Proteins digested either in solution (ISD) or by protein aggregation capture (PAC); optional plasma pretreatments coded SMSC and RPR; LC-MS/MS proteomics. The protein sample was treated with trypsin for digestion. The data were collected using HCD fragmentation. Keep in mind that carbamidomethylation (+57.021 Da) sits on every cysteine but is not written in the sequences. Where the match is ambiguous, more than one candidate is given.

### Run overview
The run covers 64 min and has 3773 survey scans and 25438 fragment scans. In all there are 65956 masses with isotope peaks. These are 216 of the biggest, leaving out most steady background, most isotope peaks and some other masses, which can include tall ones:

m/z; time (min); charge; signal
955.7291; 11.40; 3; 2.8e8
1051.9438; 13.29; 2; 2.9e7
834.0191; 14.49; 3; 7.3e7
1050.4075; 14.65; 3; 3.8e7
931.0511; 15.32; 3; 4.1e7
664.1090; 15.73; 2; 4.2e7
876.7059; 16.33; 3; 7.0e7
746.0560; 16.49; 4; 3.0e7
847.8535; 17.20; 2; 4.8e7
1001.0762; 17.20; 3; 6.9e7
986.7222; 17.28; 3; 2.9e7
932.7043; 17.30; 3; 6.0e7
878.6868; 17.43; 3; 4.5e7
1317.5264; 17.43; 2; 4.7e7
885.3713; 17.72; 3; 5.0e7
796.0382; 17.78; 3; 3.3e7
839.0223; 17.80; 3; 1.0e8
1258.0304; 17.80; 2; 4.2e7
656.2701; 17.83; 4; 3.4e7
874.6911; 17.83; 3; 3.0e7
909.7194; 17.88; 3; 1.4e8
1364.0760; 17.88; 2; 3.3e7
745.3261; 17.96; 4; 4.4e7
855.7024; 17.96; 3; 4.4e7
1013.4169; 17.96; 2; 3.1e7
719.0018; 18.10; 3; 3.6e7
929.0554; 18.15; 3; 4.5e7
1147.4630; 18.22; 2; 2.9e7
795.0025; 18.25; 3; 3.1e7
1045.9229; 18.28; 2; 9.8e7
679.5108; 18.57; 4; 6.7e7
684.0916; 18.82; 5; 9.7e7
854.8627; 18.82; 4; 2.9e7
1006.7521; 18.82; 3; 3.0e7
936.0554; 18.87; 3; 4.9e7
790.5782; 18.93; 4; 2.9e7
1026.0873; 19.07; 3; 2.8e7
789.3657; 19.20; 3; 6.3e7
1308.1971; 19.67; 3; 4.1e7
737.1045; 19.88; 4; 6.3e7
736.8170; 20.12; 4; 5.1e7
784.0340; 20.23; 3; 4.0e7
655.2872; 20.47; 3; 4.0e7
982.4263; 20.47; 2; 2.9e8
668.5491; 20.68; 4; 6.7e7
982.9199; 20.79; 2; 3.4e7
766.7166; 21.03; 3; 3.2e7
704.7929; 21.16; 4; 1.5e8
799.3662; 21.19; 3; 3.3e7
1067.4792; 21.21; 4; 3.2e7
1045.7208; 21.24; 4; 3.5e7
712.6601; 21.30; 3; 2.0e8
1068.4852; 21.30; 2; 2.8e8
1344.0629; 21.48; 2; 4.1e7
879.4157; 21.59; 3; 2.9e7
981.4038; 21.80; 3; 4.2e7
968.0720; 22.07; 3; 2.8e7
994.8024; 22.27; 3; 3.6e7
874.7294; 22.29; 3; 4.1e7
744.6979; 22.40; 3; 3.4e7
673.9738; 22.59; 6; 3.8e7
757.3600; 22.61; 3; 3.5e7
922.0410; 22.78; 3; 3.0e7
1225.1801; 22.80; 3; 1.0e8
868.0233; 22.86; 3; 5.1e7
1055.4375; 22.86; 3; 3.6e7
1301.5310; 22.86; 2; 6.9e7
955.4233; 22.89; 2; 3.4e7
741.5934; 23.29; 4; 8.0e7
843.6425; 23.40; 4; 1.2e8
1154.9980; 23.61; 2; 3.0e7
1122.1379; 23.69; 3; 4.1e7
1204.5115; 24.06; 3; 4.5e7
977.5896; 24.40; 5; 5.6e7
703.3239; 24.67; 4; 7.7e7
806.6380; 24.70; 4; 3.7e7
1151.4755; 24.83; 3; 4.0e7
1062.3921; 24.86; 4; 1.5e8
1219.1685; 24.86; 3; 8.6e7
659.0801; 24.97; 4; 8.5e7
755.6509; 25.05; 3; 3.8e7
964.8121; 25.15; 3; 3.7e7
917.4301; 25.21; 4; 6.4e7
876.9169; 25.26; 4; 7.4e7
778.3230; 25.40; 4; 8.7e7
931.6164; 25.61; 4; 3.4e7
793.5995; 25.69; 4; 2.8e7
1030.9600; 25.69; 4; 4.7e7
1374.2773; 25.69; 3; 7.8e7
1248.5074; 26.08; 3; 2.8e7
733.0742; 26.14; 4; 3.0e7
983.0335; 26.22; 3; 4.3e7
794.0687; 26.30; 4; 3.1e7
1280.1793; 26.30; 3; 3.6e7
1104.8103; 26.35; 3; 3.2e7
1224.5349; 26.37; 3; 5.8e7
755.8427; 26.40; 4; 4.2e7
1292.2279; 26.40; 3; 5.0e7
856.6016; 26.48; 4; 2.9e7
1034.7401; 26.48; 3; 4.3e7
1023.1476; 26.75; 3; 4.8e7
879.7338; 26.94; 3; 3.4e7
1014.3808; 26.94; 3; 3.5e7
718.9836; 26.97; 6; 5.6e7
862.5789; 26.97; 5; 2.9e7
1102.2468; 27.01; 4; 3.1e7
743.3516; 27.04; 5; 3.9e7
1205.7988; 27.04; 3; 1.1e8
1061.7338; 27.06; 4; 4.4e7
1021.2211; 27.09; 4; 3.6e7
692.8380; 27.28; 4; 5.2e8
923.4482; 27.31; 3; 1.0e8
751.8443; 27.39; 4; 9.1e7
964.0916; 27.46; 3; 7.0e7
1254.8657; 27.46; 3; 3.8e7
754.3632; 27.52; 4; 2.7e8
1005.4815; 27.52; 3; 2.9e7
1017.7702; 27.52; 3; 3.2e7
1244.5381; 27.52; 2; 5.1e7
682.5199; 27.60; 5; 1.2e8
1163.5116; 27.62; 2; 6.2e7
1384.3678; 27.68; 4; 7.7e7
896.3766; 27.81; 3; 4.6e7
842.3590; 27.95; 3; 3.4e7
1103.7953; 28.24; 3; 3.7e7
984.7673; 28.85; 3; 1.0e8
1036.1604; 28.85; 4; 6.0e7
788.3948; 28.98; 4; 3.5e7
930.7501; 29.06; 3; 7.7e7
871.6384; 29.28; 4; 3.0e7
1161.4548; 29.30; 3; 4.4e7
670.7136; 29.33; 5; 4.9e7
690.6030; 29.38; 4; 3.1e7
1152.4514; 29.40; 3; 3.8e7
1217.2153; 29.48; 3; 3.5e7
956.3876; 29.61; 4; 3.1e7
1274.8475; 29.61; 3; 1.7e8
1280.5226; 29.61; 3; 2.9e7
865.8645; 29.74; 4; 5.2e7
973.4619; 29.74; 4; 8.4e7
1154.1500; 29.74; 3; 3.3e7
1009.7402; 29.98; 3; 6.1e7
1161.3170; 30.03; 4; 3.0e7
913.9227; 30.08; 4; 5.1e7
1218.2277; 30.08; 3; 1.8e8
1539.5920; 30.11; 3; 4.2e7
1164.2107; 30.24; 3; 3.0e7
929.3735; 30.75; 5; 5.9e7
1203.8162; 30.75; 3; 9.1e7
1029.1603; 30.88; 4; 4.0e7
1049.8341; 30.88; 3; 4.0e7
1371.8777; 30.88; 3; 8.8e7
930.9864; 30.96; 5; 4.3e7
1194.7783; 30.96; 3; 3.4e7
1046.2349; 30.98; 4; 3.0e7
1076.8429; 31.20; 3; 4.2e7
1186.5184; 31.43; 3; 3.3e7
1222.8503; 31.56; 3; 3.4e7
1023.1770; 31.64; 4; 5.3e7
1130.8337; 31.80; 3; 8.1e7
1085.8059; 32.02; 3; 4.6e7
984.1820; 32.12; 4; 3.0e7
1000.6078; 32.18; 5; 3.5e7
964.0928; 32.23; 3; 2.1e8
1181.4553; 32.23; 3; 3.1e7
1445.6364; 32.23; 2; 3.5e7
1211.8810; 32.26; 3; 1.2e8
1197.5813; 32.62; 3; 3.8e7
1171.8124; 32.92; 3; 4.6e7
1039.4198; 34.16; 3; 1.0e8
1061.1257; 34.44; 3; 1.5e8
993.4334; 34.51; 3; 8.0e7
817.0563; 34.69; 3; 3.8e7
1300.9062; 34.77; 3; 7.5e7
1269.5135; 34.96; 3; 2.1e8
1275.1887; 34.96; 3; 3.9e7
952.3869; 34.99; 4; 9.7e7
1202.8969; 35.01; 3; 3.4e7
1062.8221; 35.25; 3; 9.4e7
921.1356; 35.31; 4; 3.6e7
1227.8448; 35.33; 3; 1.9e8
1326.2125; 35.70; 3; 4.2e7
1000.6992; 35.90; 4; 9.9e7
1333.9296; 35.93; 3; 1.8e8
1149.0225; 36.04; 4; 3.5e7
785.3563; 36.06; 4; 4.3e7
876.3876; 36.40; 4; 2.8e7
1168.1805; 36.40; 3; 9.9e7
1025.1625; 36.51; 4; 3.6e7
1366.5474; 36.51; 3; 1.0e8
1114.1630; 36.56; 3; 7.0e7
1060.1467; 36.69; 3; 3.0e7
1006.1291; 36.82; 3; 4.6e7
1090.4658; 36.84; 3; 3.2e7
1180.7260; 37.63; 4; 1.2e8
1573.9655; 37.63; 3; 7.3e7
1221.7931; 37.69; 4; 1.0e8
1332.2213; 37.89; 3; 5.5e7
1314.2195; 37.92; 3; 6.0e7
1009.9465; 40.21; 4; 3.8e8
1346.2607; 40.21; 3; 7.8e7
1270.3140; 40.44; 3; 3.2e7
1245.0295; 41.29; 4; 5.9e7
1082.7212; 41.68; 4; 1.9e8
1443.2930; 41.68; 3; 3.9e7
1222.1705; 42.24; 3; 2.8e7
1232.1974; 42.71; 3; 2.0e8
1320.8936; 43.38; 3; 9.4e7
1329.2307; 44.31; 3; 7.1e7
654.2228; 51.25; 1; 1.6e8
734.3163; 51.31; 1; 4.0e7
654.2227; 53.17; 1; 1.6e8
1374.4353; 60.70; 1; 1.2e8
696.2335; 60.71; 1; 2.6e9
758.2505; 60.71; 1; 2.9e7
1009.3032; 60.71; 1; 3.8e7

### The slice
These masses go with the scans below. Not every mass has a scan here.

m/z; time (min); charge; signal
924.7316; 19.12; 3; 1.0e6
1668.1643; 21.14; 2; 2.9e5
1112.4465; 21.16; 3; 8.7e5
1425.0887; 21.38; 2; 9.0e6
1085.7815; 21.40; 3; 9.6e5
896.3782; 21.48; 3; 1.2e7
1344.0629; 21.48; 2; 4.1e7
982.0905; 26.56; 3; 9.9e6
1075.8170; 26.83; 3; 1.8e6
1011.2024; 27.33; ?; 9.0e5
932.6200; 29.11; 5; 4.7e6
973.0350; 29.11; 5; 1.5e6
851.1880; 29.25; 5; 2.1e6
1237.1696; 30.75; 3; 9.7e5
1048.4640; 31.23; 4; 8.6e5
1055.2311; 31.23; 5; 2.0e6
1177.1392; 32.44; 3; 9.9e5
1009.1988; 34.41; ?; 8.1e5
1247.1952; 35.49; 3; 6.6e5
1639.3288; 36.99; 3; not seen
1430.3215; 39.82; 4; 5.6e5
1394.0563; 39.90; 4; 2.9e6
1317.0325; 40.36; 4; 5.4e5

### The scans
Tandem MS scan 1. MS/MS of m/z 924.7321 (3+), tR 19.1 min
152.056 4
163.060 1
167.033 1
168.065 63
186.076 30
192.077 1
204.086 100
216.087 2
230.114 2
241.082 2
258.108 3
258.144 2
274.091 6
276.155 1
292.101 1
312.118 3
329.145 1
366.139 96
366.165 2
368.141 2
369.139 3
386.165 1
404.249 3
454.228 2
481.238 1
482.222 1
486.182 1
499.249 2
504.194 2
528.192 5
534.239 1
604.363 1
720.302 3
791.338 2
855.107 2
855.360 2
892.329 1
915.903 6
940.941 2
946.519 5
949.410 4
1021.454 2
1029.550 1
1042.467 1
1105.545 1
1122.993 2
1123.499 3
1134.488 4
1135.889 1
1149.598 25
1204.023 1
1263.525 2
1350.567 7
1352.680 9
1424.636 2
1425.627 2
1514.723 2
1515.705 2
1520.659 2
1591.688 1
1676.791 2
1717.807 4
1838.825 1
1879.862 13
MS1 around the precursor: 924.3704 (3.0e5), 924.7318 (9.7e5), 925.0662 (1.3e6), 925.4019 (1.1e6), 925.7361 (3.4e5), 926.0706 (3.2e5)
Fragment ions: [(168.065, "HexNAc-2H2O"), (186.076, "HexNAc-H2O"), (204.086, "HexNAc"), (258.144, "internal TVG"), (366.139, "HexHexNAc"), (404.249, "y4"), (528.192, "Hex2HexNAc"), (604.363, "y6"), (946.519, "Y0"), (1149.598, "Y1"), (1352.680, "Y2"), (1514.723, "Y3"), (1676.791, "Y4"), (1838.825, "Y5")]
Putative peptide: LNDTVGVTK plus an N-glycan near 1826 Da; its composition is open (prob. 90%)

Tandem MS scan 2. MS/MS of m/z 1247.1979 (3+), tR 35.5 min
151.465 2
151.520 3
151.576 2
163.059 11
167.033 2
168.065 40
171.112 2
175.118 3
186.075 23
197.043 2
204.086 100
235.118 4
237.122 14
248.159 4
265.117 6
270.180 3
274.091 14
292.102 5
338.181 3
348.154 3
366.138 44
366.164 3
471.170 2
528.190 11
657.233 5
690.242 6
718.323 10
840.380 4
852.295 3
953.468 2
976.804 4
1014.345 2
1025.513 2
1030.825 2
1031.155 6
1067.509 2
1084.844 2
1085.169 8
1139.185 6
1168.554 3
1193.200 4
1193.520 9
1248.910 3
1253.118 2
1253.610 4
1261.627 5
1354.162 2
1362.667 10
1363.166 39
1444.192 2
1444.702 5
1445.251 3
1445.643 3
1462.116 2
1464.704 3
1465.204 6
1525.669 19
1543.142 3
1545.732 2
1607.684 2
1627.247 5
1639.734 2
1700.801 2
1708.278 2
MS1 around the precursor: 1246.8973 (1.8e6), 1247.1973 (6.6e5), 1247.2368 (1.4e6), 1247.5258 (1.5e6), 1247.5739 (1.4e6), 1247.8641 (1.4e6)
Fragment ions: no ion series assigned
Putative peptide: no reliable match

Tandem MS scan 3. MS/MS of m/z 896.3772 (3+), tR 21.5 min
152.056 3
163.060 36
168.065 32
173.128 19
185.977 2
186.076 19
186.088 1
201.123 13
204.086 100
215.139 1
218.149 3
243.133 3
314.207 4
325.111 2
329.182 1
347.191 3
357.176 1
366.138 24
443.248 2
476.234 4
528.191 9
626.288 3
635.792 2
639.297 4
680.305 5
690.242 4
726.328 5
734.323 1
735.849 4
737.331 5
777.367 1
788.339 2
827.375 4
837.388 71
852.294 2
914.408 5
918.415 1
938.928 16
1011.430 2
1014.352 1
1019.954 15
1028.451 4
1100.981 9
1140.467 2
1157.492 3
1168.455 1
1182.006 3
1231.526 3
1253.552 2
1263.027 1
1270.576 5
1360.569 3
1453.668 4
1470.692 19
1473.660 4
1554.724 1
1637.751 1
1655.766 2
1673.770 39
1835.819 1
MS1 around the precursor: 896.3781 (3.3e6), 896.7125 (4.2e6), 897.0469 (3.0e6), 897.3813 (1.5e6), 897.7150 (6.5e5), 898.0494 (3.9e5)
Fragment ions: [(168.065, "HexNAc-2H2O"), (173.128, "a2"), (186.076, "HexNAc-H2O"), (201.123, "b2"), (204.086, "HexNAc"), (215.139, "internal LE-CO"), (218.149, "y2"), (243.133, "internal LE"), (314.207, "b3"), (329.182, "y3-H2O"), (347.191, "y3"), (357.176, "internal LEN"), (366.138, "HexHexNAc"), (443.248, "b4"), (476.234, "y4"), (528.191, "Hex2HexNAc"), (626.288, "Y2 3+"), (635.792, "y11 2+"), (639.297, "y5"), (680.305, "Y3 3+"), (726.328, "y6"), (734.323, "Y4 3+"), (735.849, "Y0 2+"), (788.339, "Y5 3+"), (827.375, "y7"), (837.388, "Y1 2+"), (914.408, "y8"), (938.928, "Y2 2+"), (1011.430, "y9-NH3"), (1019.954, "Y3 2+"), (1028.451, "y9"), (1100.981, "Y4 2+"), (1140.467, "y10-NH3"), (1157.492, "y10"), (1182.006, "Y5 2+"), (1253.552, "b11"), (1270.576, "y11"), (1470.692, "Y0"), (1673.770, "Y1")]
Putative peptide: TVLEN(HexNAc2Hex5)STSYEEAK (prob. 90%)

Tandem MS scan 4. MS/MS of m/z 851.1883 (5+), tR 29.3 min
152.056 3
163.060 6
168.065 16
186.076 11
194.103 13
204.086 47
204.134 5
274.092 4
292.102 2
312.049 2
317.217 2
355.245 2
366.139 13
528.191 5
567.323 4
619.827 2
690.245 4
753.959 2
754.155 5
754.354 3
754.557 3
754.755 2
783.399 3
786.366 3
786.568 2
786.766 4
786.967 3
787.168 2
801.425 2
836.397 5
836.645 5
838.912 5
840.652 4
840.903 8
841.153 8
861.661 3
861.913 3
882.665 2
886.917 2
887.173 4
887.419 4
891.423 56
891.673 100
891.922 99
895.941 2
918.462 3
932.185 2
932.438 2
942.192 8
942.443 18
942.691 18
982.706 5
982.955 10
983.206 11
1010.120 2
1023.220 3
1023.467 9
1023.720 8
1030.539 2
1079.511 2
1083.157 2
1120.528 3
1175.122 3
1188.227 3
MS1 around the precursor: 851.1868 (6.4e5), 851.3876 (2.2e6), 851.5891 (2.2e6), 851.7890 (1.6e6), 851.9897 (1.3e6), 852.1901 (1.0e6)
Fragment ions: [(168.065, "HexNAc-2H2O"), (186.076, "HexNAc-H2O"), (204.086, "HexNAc"), (204.134, "y2"), (317.217, "y3"), (355.245, "b3"), (366.139, "HexHexNAc"), (528.191, "Hex2HexNAc"), (567.323, "b5"), (619.827, "b11 2+"), (753.959, "Y2 5+"), (754.155, "Y2 5+ isotope"), (754.354, "Y2 5+ 2nd isotope"), (754.557, "Y2 5+ 3rd isotope"), (783.399, "b7"), (786.366, "Y3 5+"), (786.568, "Y3 5+ isotope"), (786.766, "Y3 5+ 2nd isotope"), (786.967, "Y3 5+ 3rd isotope"), (801.425, "y7"), (838.912, "b15 2+"), (840.652, "Y0 4+"), (840.903, "Y0 4+ isotope"), (841.153, "Y0 4+ 2nd isotope"), (887.419, "b16-NH3 2+"), (891.423, "Y1 4+"), (891.673, "Y1 4+ isotope"), (891.922, "Y1 4+ 2nd isotope"), (895.941, "b16 2+"), (942.192, "Y2 4+"), (942.443, "Y2 4+ isotope"), (942.691, "Y2 4+ 2nd isotope"), (982.706, "Y3 4+"), (982.955, "Y3 4+ isotope"), (983.206, "Y3 4+ 2nd isotope"), (1023.220, "Y4 4+"), (1023.467, "Y4 4+ isotope"), (1023.720, "Y4 4+ 2nd isotope"), (1079.511, "y9"), (1120.528, "Y0 3+"), (1188.227, "Y1 3+")]
Putative peptide: VVRPDSELGERPPEDNQSFQYDHEAFLGK with an N-glycan of about 892 Da, composition not settled (prob. 90%)

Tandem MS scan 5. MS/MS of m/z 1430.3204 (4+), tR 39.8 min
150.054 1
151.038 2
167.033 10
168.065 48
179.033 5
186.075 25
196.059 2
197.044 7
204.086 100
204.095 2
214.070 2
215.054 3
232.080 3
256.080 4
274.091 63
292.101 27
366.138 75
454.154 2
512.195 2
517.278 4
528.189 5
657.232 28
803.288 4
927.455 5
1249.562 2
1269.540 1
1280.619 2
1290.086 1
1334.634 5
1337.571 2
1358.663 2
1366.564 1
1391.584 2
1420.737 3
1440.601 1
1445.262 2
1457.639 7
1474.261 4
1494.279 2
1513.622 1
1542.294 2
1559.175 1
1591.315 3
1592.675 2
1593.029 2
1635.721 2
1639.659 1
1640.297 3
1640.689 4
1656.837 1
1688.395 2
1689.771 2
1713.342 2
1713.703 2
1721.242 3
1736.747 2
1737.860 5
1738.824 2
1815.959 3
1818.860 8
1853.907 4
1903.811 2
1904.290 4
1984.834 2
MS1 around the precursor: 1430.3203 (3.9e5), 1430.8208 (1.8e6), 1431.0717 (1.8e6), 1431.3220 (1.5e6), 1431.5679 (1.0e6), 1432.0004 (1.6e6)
Fragment ions: no ion series assigned
Putative peptide: unidentified

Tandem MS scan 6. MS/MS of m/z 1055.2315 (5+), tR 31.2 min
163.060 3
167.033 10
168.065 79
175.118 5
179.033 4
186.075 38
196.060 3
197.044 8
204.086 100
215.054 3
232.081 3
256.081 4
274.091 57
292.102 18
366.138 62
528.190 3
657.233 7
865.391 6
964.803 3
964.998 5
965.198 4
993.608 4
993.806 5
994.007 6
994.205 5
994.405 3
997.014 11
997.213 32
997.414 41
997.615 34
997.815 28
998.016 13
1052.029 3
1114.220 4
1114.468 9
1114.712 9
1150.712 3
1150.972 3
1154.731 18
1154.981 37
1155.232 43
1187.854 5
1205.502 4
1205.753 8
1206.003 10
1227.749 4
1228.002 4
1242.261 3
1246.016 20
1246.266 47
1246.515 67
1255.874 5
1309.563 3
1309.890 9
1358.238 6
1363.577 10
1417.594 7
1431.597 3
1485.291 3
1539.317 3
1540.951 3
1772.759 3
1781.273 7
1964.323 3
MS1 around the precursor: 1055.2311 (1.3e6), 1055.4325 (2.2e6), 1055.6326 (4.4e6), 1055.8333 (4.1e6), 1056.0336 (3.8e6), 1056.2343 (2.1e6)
Fragment ions: no ion series assigned
Putative peptide: no reliable match

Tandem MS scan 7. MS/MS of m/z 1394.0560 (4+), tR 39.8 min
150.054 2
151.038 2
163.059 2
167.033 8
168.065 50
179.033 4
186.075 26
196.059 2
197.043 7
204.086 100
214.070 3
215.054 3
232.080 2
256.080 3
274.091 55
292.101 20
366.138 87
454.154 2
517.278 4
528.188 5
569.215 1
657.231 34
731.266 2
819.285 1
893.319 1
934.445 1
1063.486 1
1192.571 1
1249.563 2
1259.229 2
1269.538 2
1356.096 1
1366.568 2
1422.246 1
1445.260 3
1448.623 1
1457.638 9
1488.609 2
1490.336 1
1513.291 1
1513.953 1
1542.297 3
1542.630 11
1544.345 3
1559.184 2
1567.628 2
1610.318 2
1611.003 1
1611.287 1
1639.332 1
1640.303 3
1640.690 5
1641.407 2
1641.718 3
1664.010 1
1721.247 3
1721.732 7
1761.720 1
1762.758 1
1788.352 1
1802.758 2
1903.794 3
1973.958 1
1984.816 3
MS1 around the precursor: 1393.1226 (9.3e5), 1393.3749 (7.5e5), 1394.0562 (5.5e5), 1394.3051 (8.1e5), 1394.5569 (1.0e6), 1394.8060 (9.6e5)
Fragment ions: no ion series assigned
Putative peptide: not identified

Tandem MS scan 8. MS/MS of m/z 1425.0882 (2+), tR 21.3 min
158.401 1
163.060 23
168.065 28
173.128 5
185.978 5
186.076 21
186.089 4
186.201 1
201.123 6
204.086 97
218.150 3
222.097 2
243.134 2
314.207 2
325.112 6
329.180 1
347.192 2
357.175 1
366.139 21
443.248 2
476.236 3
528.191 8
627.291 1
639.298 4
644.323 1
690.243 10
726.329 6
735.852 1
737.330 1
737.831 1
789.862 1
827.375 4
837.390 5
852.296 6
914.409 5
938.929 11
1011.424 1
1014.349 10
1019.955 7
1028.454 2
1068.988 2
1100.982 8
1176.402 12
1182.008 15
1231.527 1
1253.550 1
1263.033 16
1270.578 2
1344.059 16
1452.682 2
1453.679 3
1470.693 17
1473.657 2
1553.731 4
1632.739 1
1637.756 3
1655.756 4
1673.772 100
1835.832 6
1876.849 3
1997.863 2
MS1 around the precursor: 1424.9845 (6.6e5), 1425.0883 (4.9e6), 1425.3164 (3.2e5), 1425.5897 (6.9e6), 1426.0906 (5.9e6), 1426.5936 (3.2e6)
Fragment ions: [(168.065, "HexNAc-2H2O"), (173.128, "a2"), (186.076, "HexNAc-H2O"), (201.123, "b2"), (204.086, "HexNAc"), (218.150, "y2"), (243.134, "internal LE"), (314.207, "b3"), (329.180, "y3-H2O"), (347.192, "y3"), (357.175, "internal LEN"), (366.139, "HexHexNAc"), (443.248, "b4"), (476.236, "y4"), (528.191, "Hex2HexNAc"), (627.291, "b6-NH3"), (639.298, "y5"), (644.323, "b6"), (726.329, "y6"), (735.852, "Y0 2+"), (827.375, "y7"), (837.390, "Y1 2+"), (914.409, "y8"), (938.929, "Y2 2+"), (1011.424, "y9-NH3"), (1019.955, "Y3 2+"), (1028.454, "y9"), (1100.982, "Y4 2+"), (1182.008, "Y5 2+"), (1253.550, "b11"), (1270.578, "y11"), (1470.693, "Y0"), (1673.772, "Y1"), (1876.849, "Y2")]
Putative peptide: TVLEN(HexNAc2Hex6)STSYEEAK (prob. 90%)

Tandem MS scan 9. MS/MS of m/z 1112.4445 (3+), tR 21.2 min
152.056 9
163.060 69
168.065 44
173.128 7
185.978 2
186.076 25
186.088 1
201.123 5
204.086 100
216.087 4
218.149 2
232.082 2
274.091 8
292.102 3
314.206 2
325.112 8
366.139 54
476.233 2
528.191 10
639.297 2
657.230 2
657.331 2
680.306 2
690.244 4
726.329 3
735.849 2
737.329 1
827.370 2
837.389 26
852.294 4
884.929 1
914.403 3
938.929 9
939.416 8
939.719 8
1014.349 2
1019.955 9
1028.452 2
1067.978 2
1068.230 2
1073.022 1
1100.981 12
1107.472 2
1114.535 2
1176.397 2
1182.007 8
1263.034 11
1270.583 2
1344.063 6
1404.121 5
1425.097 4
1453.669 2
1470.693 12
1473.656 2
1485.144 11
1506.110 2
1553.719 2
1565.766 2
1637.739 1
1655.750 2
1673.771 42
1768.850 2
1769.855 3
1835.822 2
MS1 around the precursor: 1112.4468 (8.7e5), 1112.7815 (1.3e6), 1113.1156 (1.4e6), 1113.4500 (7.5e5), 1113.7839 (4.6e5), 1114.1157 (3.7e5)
Fragment ions: [(168.065, "HexNAc-2H2O"), (173.128, "a2"), (186.076, "HexNAc-H2O"), (201.123, "b2"), (204.086, "HexNAc"), (218.149, "y2"), (314.206, "b3"), (366.139, "HexHexNAc"), (476.233, "y4"), (528.191, "Hex2HexNAc"), (639.297, "y5"), (680.306, "Y3 3+"), (726.329, "y6"), (735.849, "Y0 2+"), (827.370, "y7"), (837.389, "Y1 2+"), (914.403, "y8"), (938.929, "Y2 2+"), (1019.955, "Y3 2+"), (1028.452, "y9"), (1100.981, "Y4 2+"), (1107.472, "b10-NH3"), (1182.007, "Y5 2+"), (1270.583, "y11"), (1470.693, "Y0"), (1673.771, "Y1")]
Putative peptide: TVLENSTSYEEAK plus an N-glycan near 1865 Da; its composition is open (prob. 90%)

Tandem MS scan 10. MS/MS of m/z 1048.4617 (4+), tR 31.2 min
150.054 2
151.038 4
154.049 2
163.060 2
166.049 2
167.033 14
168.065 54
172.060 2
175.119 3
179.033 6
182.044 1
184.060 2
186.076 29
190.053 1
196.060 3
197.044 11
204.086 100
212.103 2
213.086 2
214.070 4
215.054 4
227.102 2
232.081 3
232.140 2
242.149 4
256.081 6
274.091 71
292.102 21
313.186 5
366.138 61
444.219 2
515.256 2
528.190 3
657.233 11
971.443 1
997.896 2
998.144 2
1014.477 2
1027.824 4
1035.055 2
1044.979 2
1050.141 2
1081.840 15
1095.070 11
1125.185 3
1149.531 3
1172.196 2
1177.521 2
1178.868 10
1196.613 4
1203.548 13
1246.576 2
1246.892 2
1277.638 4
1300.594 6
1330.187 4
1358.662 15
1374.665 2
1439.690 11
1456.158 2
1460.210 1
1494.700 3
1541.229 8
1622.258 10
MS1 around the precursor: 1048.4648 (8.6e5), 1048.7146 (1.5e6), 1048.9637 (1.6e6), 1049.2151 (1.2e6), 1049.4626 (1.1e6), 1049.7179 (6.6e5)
Fragment ions: no ion series assigned
Putative peptide: unknown

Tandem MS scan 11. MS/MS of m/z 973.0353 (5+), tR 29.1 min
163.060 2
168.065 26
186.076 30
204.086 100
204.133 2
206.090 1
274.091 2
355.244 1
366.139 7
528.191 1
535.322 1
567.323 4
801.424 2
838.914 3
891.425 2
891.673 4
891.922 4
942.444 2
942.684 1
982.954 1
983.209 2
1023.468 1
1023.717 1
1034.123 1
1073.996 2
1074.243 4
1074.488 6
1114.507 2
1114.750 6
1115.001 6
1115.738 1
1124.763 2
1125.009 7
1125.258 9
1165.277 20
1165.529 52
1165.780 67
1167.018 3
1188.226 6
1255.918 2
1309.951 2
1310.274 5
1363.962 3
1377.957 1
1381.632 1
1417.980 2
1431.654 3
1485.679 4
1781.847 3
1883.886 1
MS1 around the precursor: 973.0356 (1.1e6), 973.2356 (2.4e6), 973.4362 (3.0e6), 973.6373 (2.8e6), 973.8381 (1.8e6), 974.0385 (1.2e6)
Fragment ions: [(168.065, "HexNAc-2H2O"), (186.076, "HexNAc-H2O"), (204.086, "HexNAc"), (204.133, "y2"), (355.244, "b3"), (366.139, "HexHexNAc"), (528.191, "Hex2HexNAc"), (535.322, "y5"), (567.323, "b5"), (801.424, "y7"), (838.914, "b15 2+"), (891.425, "Y1 4+"), (891.673, "Y1 4+ isotope"), (891.922, "Y1 4+ 2nd isotope"), (1188.226, "Y1 3+"), (1255.918, "Y2 3+"), (1363.962, "Y4 3+"), (1417.980, "Y5 3+"), (1781.847, "Y1 2+")]
Putative peptide: VVRPDSELGERPPEDN(HexNAc5Hex3)QSFQYDHEAFLGK (prob. 90%)

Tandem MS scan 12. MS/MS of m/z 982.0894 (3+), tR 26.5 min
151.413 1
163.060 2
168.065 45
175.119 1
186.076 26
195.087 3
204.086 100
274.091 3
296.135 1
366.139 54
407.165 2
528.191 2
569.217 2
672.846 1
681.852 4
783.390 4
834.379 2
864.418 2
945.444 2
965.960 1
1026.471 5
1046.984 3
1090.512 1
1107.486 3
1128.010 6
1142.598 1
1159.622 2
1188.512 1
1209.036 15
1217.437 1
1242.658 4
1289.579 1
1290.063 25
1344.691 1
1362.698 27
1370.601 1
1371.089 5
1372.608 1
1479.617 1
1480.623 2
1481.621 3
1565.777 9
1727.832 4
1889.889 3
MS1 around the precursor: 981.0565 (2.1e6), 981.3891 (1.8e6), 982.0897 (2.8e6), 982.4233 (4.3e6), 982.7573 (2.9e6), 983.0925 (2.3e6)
Fragment ions: [(168.065, "HexNAc-2H2O"), (175.119, "y1"), (186.076, "HexNAc-H2O"), (195.087, "b2"), (204.086, "HexNAc"), (296.135, "b3"), (366.139, "HexHexNAc"), (528.191, "Hex2HexNAc"), (681.852, "Y1 2+"), (783.390, "Y2 2+"), (864.418, "Y3 2+"), (945.444, "Y4 2+"), (1026.471, "Y5 2+"), (1159.622, "Y0"), (1362.698, "Y1"), (1565.777, "Y2"), (1727.832, "Y3"), (1889.889, "Y4")]
Putative peptide: GHTLTLN(HexNAc4Hex6)FTR (prob. 90%)

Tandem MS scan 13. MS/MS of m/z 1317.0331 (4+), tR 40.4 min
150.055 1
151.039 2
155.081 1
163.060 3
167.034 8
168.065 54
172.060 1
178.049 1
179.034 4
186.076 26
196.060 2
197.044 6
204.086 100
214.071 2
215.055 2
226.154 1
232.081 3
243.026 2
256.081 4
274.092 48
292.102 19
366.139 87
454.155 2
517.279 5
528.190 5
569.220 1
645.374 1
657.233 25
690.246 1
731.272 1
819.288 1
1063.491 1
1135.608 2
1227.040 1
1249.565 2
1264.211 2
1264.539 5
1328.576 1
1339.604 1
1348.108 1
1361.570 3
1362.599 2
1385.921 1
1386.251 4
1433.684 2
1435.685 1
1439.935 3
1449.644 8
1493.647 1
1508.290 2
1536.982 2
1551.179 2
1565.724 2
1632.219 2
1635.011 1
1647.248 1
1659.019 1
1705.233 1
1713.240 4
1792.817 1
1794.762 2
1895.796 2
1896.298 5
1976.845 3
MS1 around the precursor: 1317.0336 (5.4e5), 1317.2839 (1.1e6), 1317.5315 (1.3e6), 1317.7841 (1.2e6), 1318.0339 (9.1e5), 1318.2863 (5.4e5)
Fragment ions: [(155.081, "internal PG"), (168.065, "HexNAc-2H2O"), (186.076, "HexNAc-H2O"), (204.086, "HexNAc"), (226.154, "internal KP"), (274.092, "NeuAc-H2O"), (292.102, "NeuAc"), (366.139, "HexHexNAc"), (517.279, "y4"), (528.190, "Hex2HexNAc"), (645.374, "y5"), (657.233, "HexHexNAcNeuAc"), (1063.491, "y8"), (1227.040, "y20 2+"), (1249.565, "y9"), (1348.108, "Y0 2+"), (1433.684, "y11"), (1449.644, "Y1 2+"), (1551.179, "Y2 2+"), (1632.219, "Y3 2+"), (1713.240, "Y4 2+")]
Putative peptide: ELPGVCN(HexNAc5Hex6NeuAc2)ETMMALWEECKPCLK (prob. 90%)

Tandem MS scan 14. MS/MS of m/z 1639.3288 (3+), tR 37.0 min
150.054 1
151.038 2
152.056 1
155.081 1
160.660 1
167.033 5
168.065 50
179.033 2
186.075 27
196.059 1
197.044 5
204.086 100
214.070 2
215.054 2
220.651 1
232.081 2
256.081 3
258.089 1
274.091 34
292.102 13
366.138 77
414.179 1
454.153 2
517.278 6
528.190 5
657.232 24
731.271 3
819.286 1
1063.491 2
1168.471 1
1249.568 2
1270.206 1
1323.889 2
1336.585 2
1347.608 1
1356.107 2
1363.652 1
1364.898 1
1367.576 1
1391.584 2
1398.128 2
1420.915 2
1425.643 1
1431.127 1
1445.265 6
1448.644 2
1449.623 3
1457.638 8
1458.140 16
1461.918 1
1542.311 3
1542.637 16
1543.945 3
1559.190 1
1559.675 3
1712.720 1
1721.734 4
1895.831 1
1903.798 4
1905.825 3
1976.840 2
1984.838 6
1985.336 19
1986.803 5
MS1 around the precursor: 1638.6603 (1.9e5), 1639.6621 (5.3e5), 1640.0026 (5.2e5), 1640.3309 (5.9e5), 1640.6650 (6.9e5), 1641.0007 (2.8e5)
Fragment ions: no ion series assigned
Putative peptide: no peptide assigned

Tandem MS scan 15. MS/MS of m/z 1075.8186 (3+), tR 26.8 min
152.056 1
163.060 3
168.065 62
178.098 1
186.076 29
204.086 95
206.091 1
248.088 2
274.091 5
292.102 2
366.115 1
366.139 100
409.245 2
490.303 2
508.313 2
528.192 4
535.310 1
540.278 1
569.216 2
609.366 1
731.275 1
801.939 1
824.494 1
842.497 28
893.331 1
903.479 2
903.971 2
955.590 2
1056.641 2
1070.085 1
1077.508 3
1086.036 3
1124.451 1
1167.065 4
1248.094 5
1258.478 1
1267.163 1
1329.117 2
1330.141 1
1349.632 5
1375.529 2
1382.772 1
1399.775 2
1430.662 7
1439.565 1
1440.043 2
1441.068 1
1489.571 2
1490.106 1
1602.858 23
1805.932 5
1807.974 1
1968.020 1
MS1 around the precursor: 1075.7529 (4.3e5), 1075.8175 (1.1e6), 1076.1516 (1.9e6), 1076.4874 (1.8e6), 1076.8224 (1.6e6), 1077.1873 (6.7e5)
Fragment ions: [(168.065, "HexNAc-2H2O"), (186.076, "HexNAc-H2O"), (204.086, "HexNAc"), (366.139, "HexHexNAc"), (409.245, "internal TLPP"), (508.313, "internal PPITV"), (528.192, "Hex2HexNAc"), (535.310, "y5"), (540.278, "b6-H2O"), (801.939, "Y1 2+"), (824.494, "y8-H2O"), (842.497, "y8"), (903.479, "Y2 2+"), (955.590, "y9"), (1056.641, "y10"), (1399.775, "Y0"), (1602.858, "Y1"), (1805.932, "Y2"), (1968.020, "Y3")]
Putative peptide: ASNATLPPITVTSK, glycosylated (about 1826 Da of glycan, composition uncertain) (prob. 90%)

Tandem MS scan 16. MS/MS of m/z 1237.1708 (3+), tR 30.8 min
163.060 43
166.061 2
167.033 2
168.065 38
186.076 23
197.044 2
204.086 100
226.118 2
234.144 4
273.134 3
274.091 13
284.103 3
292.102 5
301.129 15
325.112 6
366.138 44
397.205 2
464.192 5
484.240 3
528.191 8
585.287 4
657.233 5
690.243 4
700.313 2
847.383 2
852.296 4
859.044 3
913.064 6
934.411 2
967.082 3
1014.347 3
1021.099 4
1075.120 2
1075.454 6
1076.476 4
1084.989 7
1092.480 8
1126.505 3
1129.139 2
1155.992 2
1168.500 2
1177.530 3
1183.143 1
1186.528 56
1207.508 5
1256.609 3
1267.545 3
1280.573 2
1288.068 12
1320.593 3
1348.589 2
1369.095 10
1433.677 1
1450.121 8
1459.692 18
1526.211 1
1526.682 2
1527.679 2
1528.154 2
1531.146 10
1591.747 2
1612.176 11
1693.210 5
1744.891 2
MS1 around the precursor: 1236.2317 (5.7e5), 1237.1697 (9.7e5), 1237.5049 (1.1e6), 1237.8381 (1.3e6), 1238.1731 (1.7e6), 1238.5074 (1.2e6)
Fragment ions: [(168.065, "HexNAc-2H2O"), (186.076, "HexNAc-H2O"), (204.086, "HexNAc"), (234.144, "y2"), (273.134, "a2"), (301.129, "b2"), (366.138, "HexHexNAc"), (397.205, "y3"), (464.192, "b3"), (484.240, "y4"), (528.191, "Hex2HexNAc"), (585.287, "y5"), (700.313, "y6"), (847.383, "y7"), (859.044, "Y2 3+"), (913.064, "Y3 3+"), (934.411, "y8"), (967.082, "Y4 3+"), (1021.099, "Y5 3+"), (1075.454, "y10-NH3"), (1084.989, "Y0 2+"), (1092.480, "y10"), (1186.528, "Y1 2+"), (1207.508, "y11"), (1288.068, "Y2 2+"), (1320.593, "y12"), (1369.095, "Y3 2+"), (1433.677, "y13"), (1450.121, "Y4 2+"), (1531.146, "Y5 2+"), (1591.747, "y15")]
Putative peptide: YHYNGTLLDGTSFDTSYSK with an N-glycan of about 1541 Da, composition not settled (prob. 90%)

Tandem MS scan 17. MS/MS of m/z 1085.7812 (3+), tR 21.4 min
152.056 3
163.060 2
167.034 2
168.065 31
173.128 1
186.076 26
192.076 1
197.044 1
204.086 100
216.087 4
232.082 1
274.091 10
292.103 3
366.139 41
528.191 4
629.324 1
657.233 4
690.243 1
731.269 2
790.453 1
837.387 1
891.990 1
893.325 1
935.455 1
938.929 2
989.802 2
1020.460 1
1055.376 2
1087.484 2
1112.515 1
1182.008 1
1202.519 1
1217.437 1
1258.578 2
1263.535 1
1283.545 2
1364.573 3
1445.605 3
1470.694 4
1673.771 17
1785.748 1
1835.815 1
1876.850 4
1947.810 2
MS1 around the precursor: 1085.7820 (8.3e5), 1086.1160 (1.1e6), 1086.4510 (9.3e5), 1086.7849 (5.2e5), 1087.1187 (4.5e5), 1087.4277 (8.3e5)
Fragment ions: no ion series assigned
Putative peptide: unknown

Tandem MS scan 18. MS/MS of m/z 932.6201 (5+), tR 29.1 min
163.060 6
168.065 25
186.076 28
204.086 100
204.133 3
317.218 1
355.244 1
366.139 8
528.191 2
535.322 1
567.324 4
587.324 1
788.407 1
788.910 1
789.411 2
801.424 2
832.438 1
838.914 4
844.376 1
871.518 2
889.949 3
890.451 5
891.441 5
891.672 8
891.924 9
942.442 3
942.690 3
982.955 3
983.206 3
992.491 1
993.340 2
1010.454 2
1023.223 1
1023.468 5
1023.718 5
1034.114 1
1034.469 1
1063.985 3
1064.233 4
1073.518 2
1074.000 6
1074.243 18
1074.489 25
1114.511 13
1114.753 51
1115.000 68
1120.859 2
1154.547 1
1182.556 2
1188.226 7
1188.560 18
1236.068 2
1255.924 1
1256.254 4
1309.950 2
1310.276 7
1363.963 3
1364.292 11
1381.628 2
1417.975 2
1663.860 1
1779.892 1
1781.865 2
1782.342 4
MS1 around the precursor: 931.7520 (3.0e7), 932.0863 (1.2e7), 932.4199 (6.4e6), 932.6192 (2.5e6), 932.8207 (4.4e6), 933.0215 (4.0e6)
Fragment ions: [(168.065, "HexNAc-2H2O"), (186.076, "HexNAc-H2O"), (204.086, "HexNAc"), (204.133, "y2"), (317.218, "y3"), (355.244, "b3"), (366.139, "HexHexNAc"), (528.191, "Hex2HexNAc"), (535.322, "y5"), (567.324, "b5"), (801.424, "y7"), (838.914, "b15 2+"), (1023.223, "Y4 4+"), (1023.468, "Y4 4+ isotope"), (1023.718, "Y4 4+ 2nd isotope"), (1188.226, "Y1 3+"), (1188.560, "Y1 3+ isotope"), (1255.924, "Y2 3+"), (1256.254, "Y2 3+ isotope"), (1363.963, "Y4 3+"), (1364.292, "Y4 3+ isotope"), (1417.975, "Y5 3+")]
Putative peptide: VVRPDSELGERPPEDN(HexNAc4Hex3)QSFQYDHEAFLGK isolated at M+1 (prob. 90%)

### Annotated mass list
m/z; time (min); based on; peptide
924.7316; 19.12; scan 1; LNDTVGVTK plus an N-glycan near 1826 Da; its composition is open
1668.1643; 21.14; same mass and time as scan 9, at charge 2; TVLENSTSYEEAK with an N-glycan of about 1865 Da, composition not settled
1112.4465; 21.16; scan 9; TVLENSTSYEEAK with an N-glycan of about 1865 Da, composition not settled
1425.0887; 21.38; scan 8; TVLEN(HexNAc2Hex6)STSYEEAK
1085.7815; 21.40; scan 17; unassigned
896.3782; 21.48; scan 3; TVLEN(HexNAc2Hex5)STSYEEAK
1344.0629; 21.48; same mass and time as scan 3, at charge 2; TVLEN(HexNAc2Hex5)STSYEEAK
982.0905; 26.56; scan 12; GHTLTLN(HexNAc4Hex6)FTR
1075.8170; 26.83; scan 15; ASNATLPPITVTSK, glycosylated (about 1826 Da of glycan, composition uncertain)
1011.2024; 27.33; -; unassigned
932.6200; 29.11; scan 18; VVRPDSELGERPPEDN(HexNAc4Hex3)QSFQYDHEAFLGK isolated at M+1
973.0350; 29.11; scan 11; VVRPDSELGERPPEDN(HexNAc5Hex3)QSFQYDHEAFLGK
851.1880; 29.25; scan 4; VVRPDSELGERPPEDNQSFQYDHEAFLGK, glycosylated (about 892 Da of glycan, composition uncertain)
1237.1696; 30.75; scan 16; YHYNGTLLDGTSFDTSYSK, glycosylated (about 1541 Da of glycan, composition uncertain)
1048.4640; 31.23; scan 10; unassigned
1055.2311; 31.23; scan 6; unassigned
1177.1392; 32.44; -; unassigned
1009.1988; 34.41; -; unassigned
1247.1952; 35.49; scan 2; unassigned
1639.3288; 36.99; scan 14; unassigned
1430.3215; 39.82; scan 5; unassigned
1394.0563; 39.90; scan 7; unassigned
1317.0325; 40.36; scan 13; ELPGVCN(HexNAc5Hex6NeuAc2)ETMMALWEECKPCLK